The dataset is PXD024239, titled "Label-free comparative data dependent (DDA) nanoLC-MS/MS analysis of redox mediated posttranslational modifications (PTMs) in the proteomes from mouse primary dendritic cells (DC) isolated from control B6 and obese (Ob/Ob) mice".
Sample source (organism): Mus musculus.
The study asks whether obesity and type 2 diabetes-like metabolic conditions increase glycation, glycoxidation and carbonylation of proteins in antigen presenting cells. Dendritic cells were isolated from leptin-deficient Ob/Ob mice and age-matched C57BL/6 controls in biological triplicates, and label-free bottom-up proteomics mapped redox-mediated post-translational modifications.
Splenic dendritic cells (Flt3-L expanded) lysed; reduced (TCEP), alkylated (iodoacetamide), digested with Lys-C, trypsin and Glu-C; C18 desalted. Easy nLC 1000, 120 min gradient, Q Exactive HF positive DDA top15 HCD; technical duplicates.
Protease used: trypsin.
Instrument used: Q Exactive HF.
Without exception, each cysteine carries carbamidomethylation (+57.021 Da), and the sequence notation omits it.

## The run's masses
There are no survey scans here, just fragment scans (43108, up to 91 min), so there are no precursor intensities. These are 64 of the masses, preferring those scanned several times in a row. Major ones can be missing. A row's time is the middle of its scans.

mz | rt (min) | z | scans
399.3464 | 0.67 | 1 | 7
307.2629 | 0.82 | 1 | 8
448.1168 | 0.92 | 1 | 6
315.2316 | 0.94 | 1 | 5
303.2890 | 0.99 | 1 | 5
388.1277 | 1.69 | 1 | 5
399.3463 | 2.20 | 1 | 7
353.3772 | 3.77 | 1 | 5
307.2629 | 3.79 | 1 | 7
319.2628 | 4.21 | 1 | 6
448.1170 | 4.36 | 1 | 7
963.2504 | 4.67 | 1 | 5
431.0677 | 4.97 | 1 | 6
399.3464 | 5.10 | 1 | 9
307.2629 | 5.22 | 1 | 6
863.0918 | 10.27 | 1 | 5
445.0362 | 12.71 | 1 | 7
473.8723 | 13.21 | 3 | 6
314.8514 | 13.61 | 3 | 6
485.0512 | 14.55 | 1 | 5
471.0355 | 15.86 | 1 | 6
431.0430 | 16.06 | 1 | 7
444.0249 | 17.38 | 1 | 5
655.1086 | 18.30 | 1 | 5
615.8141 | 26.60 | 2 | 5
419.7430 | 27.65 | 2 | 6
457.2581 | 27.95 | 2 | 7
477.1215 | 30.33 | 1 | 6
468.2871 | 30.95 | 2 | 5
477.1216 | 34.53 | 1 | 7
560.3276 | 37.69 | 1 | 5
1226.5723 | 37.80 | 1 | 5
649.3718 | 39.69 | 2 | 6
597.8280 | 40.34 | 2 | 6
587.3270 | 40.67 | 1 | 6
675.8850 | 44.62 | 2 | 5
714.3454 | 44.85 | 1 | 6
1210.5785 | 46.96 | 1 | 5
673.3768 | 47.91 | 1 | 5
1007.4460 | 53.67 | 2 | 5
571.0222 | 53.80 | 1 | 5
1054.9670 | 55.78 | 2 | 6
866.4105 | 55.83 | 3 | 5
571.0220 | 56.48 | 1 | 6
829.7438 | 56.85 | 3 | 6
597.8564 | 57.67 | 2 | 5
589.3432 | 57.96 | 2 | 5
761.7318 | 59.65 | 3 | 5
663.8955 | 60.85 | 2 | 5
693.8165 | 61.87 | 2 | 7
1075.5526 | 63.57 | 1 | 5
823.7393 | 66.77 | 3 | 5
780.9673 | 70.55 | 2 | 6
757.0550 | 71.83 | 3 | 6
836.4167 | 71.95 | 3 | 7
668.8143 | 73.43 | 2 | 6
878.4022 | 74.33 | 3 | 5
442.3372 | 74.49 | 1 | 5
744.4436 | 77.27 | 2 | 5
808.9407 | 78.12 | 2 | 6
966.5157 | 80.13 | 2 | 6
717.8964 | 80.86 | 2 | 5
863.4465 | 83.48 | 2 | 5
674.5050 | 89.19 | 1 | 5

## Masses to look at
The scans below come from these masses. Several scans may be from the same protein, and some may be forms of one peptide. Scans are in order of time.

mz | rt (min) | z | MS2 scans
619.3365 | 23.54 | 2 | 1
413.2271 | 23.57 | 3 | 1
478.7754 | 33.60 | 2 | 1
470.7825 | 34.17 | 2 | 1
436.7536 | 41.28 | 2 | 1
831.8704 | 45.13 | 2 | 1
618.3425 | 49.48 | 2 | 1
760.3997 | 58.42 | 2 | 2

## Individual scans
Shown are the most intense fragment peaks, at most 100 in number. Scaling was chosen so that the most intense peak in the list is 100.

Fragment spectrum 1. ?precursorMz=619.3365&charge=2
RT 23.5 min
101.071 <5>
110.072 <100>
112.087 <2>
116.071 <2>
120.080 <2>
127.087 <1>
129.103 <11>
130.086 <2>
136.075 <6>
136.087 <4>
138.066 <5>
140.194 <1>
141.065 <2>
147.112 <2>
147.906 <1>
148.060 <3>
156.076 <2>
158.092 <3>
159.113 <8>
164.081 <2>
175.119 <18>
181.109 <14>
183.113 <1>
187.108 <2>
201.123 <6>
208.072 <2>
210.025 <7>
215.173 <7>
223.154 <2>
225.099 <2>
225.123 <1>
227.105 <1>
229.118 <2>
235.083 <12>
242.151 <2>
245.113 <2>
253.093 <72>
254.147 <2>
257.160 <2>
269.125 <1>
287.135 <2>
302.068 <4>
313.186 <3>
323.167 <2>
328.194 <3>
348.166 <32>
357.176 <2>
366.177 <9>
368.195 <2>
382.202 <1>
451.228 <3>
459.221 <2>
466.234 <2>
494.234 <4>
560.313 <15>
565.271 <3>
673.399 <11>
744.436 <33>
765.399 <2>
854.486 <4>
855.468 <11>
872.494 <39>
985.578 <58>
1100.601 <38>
Assigned peaks: imm. Q = 101.071, imm. H = 110.072, imm. R-NH3 = 112.087, y1-NH3 = 158.092, y1 = 175.119, int DI-CO = 201.123, a2 = 225.099, int DI = 229.118, b2-H2O = 235.083, int IQ = 242.151, b2 = 253.093, y2-NH3 = 257.160, int GTQ-H2O = 269.125, int GTQ = 287.135, int IQA = 313.186, y6-H2O 2+ = 328.194, b3-H2O = 348.166, int DIQ = 357.176, b3 = 366.177, b7 2+ = 368.195, b4 = 494.234, y5 = 560.313, b5 = 565.271, y6 = 673.399, y7 = 744.436, y8-H2O = 854.486, y8-NH3 = 855.468, y8 = 872.494, y9 = 985.578, y10 = 1100.601
Putative peptide: HDIQALGTQVR
Match confidence: secure, 99%
Alternative assignments: none in contention
Protein: Spectrin beta chain, non-erythrocytic 1 (Sptbn1, Q62261)

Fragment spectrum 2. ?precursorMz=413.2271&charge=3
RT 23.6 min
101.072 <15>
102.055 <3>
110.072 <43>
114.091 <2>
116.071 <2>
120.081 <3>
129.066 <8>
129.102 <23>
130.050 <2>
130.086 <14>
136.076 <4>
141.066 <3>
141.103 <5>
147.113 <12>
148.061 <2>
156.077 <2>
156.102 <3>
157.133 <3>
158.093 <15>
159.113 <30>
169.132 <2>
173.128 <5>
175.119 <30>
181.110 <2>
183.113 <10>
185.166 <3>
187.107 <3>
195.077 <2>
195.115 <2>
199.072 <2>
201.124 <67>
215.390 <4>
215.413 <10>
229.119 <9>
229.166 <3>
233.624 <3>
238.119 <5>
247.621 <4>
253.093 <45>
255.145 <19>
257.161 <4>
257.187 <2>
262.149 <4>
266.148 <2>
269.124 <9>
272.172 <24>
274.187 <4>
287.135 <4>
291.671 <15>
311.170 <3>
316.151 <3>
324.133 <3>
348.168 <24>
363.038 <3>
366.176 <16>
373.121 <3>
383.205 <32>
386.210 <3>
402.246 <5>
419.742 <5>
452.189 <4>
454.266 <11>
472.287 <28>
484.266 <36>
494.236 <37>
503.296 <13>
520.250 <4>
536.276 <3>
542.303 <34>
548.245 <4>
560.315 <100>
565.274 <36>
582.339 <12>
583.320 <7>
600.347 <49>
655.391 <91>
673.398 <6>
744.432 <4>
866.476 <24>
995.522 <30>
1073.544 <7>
The same neutral mass as scan 1, in a different charge state and at about the same time. Shared peaks include scan 1's b2, b3, b4, b5, y1, y5, y6 and y7.
Assigned peaks: imm. Q = 101.072, imm. H = 110.072, y1-NH3 = 158.093, y1 = 175.119, int DI-CO = 201.124, int DI = 229.119, b4 2+ = 247.621, b2 = 253.093, y2-NH3 = 257.161, int GTQ-H2O = 269.124, y2 = 274.187, int GTQ = 287.135, b3-H2O = 348.168, b3 = 366.176, y3 = 402.246, b4 = 494.236, y4 = 503.296, y5-H2O = 542.303, b5-NH3 = 548.245, y5 = 560.315, b5 = 565.274, y6-H2O = 655.391, y6 = 673.398, y7 = 744.432
Putative peptide: HDIQALGTQVR
Match confidence: secure, 99%
Alternative assignments: none in contention
Protein: Spectrin beta chain, non-erythrocytic 1 (Sptbn1, Q62261)

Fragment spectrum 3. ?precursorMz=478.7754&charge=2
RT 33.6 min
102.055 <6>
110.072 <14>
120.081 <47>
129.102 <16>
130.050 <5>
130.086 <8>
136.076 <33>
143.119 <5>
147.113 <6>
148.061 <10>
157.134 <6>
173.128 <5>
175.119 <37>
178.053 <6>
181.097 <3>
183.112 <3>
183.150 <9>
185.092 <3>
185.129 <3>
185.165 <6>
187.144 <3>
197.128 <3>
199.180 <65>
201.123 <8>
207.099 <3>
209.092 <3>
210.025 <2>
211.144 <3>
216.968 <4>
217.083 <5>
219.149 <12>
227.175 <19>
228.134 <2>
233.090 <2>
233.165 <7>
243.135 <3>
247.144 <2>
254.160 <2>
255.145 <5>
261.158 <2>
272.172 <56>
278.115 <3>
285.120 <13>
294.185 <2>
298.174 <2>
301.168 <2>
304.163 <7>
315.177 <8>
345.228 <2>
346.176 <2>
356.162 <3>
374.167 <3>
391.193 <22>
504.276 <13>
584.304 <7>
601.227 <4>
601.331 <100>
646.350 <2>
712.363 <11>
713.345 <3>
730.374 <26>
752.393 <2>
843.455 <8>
Assigned peaks: imm. E = 102.055, int LS-CO = 173.128, y1 = 175.119, int LS-H2O = 183.112, int PL-CO = 183.150, a2 = 199.180, int LS = 201.123, int PL = 211.144, int SE = 217.083, b2 = 227.175, int LE = 243.135, int PLS = 298.174, y5 2+ = 301.168, y2 = 304.163, y3-NH3 = 374.167, y3 = 391.193, y4 = 504.276, y5-NH3 = 584.304, y5 = 601.331, y6-H2O = 712.363, y6-NH3 = 713.345, y6 = 730.374, y7 = 843.455
Putative peptide: LLEPLSER
Match confidence: secure, 99%
Alternative assignments: none in contention
Protein: Spectrin beta chain, non-erythrocytic 1 (Sptbn1, Q62261)

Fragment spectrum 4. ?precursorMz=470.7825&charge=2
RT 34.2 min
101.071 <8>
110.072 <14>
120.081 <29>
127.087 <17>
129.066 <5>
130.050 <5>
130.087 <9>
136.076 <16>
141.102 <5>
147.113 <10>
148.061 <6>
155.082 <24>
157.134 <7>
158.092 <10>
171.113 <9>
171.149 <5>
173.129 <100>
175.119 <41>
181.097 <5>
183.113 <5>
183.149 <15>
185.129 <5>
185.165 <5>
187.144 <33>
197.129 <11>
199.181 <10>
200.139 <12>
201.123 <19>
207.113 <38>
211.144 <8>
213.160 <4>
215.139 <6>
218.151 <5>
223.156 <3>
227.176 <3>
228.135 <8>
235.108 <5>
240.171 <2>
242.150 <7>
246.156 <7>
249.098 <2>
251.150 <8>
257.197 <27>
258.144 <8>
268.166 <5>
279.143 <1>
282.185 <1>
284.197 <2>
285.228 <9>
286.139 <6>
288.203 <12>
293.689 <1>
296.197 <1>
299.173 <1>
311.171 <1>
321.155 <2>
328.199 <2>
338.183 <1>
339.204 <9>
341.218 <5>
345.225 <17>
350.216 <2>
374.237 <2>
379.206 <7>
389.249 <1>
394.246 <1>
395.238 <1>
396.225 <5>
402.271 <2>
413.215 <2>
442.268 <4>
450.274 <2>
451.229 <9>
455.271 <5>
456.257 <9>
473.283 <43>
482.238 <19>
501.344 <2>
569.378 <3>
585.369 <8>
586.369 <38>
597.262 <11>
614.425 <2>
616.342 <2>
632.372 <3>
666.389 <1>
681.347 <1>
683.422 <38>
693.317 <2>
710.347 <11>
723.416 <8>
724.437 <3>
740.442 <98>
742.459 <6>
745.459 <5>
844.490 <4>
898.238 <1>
Assigned peaks: imm. Q = 101.071, int GP-CO = 127.087, int GP = 155.082, y1-NH3 = 158.092, int LG = 171.113, a2 = 173.129, y1 = 175.119, b2-H2O = 183.113, int PL-CO = 183.149, int QV-CO = 200.139, b2 = 201.123, int PL = 211.144, int QV = 228.135, int LQ = 242.150, y2 = 246.156, b3 = 258.144, int LGP = 268.166, y5 2+ = 293.689, int QVA = 299.173, y3-NH3 = 328.199, int PLQ = 339.204, int LQV = 341.218, y3 = 345.225, int GPLQ = 396.225, b5-H2O = 450.274, y4-H2O = 455.271, y4-NH3 = 456.257, y4 = 473.283, y5 = 586.369, y6-NH3 = 666.389, y6 = 683.422, y7-NH3 = 723.416, y7 = 740.442
Putative peptide: SLGPLQVAR
Match confidence: secure, 99%
Alternative assignments: none in contention
Protein: Electron transfer flavoprotein subunit beta (Etfb, Q9DCW4)

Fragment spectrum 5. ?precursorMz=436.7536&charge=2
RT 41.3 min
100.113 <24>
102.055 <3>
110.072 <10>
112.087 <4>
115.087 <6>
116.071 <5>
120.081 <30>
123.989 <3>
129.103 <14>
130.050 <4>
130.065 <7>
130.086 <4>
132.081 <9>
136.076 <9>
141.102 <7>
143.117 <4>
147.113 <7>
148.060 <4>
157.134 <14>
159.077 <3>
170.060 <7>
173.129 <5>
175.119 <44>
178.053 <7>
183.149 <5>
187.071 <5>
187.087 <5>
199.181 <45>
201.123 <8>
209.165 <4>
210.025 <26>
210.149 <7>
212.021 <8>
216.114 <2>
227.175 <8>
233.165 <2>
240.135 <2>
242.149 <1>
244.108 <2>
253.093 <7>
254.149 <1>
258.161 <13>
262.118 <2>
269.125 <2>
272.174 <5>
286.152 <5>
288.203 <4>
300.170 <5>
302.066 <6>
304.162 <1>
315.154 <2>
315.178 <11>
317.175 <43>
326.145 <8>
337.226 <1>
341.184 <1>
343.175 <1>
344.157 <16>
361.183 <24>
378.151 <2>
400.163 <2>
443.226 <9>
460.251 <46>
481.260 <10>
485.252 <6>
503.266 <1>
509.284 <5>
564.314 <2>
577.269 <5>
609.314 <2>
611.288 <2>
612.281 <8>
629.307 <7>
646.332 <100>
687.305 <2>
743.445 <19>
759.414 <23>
Assigned peaks: imm. E = 102.055, imm. R-NH3 = 112.087, int GE-CO = 159.077, y1 = 175.119, int GE = 187.071, a2 = 199.181, b2-H2O = 209.165, b2 = 227.175, int LW-CO = 272.174, y2-H2O = 286.152, int LW = 300.170, y2 = 304.162, y5-NH3 2+ = 315.154, y3-H2O = 343.175, y3-NH3 = 344.157, y3 = 361.183, y4-NH3 = 443.226, y4 = 460.251, y5-NH3 = 629.307, y5 = 646.332, y6 = 759.414
Putative peptide: ILWVGER
Match confidence: secure, 99%
Alternative assignments: none in contention
Protein: Spectrin beta chain, non-erythrocytic 1 (Sptbn1, Q62261)

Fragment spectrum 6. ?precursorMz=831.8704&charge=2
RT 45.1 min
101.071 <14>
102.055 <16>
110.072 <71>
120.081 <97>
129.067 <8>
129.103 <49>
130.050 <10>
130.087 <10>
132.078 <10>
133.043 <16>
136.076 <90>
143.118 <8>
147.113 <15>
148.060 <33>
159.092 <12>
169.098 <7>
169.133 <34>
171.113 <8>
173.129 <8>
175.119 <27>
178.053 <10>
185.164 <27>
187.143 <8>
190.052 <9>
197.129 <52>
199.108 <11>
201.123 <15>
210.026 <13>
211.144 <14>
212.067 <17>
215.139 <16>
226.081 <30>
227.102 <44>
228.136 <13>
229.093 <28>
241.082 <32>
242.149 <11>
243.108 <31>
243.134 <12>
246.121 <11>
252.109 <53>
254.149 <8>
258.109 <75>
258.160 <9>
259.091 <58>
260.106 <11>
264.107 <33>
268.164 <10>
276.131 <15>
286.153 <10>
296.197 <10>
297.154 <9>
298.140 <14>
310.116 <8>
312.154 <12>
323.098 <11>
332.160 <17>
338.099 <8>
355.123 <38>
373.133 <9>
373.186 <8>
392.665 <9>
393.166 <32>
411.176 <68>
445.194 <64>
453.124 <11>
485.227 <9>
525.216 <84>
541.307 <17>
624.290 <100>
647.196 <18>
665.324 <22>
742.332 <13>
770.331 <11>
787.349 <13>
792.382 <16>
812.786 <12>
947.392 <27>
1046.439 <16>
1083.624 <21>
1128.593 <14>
Assigned peaks: imm. Q = 101.071, imm. E = 102.055, imm. H = 110.072, y1-H2O = 130.050, imm. C(cam) = 133.043, imm. Y = 136.076, y1 = 148.060, imm. W = 159.092, a2 = 246.121, y2-H2O = 258.109, y2-NH3 = 259.091, y3-NH3 = 373.133, int CVI = 373.186, b3-H2O = 393.166, b3 = 411.176, b4 = 525.216, b5 = 624.290, b6-NH3 = 770.331, b6 = 787.349, b7 = 947.392, b8 = 1046.439
Putative peptide: SWHNVYCVINNQE
Match confidence: secure, 99%
Alternative assignments: none in contention
Protein: Spectrin beta chain, non-erythrocytic 1 (Sptbn1, Q62261)

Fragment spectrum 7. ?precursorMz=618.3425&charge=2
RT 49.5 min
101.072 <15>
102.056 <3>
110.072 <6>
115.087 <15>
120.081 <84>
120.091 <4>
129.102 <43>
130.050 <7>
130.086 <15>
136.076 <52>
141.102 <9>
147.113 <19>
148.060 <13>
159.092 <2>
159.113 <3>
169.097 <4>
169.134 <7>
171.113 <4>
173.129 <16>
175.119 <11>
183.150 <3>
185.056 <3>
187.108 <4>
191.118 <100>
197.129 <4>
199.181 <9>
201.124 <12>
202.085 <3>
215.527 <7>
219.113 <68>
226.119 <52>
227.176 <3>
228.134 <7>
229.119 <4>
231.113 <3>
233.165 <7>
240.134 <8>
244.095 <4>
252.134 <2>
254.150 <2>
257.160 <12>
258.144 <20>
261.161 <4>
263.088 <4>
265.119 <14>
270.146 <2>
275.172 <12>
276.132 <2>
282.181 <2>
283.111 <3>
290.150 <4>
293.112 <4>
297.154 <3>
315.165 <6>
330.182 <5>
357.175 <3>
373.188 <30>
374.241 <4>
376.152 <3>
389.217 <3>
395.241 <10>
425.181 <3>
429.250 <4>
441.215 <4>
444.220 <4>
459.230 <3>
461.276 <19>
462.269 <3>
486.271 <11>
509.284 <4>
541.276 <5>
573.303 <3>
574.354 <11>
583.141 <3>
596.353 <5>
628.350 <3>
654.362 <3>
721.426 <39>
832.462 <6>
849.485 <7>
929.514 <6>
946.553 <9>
Assigned peaks: imm. Q = 101.072, imm. F = 120.081, y1-H2O = 129.102, y1-NH3 = 130.086, int AP-CO = 141.102, y1 = 147.113, int SV-CO = 159.113, int AP = 169.097, int LS-CO = 173.129, int SV = 187.108, a2 = 191.118, int LS = 201.124, b2 = 219.113, int PQ = 226.119, int VQ = 228.134, int FL-CO = 233.165, y2-H2O = 257.160, y2-NH3 = 258.144, int FL = 261.161, y2 = 275.172, int QF = 276.132, b3 = 290.150, int APQ = 297.154, int SVQ = 315.165, int PQF = 373.188, y3 = 374.241, int QFL = 389.217, y4 = 461.276, int PQFL = 486.271, int PQFLS = 573.303, y5 = 574.354, y6 = 721.426, y7-NH3 = 832.462, y7 = 849.485, y8-NH3 = 929.514
Putative peptide: AFAPQFLSVQK
Match confidence: secure, 99%
Alternative assignments: none in contention
Protein: 3-ketoacyl-CoA thiolase, mitochondrial (Acaa2, Q8BWT1)

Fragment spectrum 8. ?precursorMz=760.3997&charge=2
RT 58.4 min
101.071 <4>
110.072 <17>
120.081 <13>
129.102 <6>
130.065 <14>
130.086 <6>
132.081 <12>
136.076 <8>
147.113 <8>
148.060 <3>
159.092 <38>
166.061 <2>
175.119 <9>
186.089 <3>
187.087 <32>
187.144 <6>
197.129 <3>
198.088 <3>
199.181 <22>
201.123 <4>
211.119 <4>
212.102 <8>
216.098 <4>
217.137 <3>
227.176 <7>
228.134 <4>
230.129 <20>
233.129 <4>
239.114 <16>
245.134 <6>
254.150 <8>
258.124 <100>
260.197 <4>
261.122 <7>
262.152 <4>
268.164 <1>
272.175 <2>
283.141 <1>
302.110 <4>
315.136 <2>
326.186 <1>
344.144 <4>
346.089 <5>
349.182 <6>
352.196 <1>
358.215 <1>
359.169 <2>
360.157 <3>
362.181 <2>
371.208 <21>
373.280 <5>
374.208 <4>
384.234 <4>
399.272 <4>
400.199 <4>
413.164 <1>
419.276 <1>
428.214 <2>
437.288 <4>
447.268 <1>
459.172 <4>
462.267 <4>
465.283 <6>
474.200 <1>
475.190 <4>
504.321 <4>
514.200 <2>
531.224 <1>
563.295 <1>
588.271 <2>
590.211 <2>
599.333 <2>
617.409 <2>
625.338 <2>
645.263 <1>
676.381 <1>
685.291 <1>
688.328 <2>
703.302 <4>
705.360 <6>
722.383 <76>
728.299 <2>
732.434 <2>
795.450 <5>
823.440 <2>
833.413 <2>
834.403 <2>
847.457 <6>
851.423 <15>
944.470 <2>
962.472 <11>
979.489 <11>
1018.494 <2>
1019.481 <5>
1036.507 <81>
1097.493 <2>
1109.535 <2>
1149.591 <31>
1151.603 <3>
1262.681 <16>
Assigned peaks: imm. Q = 101.071, imm. Y = 136.076, imm. W = 159.092, y1 = 175.119, int GQ = 186.089, int LL-CO = 199.181, int LS = 201.123, int LL = 227.176, a2 = 230.129, int PY-CO = 233.129, b2 = 258.124, int PY = 261.122, y2 = 262.152, y3 = 349.182, b3 = 371.208, int PYL = 374.208, int LGQE = 428.214, y4 = 462.267, y6-NH3 = 705.360, y6 = 722.383, y7-H2O = 833.413, y7-NH3 = 834.403, y7 = 851.423, y8 = 979.489, y9-H2O = 1018.494, y9-NH3 = 1019.481, y9 = 1036.507, y10 = 1149.591, y11 = 1262.681
Putative peptide: AWLLGQEPYLSSR
Match confidence: secure, 99%
Alternative assignments: none in contention
Protein: Spectrin beta chain, non-erythrocytic 1 (Sptbn1, Q62261)

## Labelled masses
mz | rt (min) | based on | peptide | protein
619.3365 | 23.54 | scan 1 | HDIQALGTQVR | Sptbn1
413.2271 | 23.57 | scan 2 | HDIQALGTQVR | Sptbn1
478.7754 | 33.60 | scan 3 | LLEPLSER | Sptbn1
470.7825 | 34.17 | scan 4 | SLGPLQVAR | Etfb
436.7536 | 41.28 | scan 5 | ILWVGER | Sptbn1
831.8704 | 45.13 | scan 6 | SWHNVYCVINNQE | Sptbn1
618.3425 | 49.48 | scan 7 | AFAPQFLSVQK | Acaa2
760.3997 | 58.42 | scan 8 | AWLLGQEPYLSSR | Sptbn1

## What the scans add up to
- Scans 1, 2, 3, 5, 6 and 8: 5 peptides of Spectrin beta chain, non-erythrocytic 1 (Sptbn1, Q62261). These scans cover residues 1470-1477, 1498-1504, 1851-1861, 2031-2043 and 2220-2232 of its 2363 residues.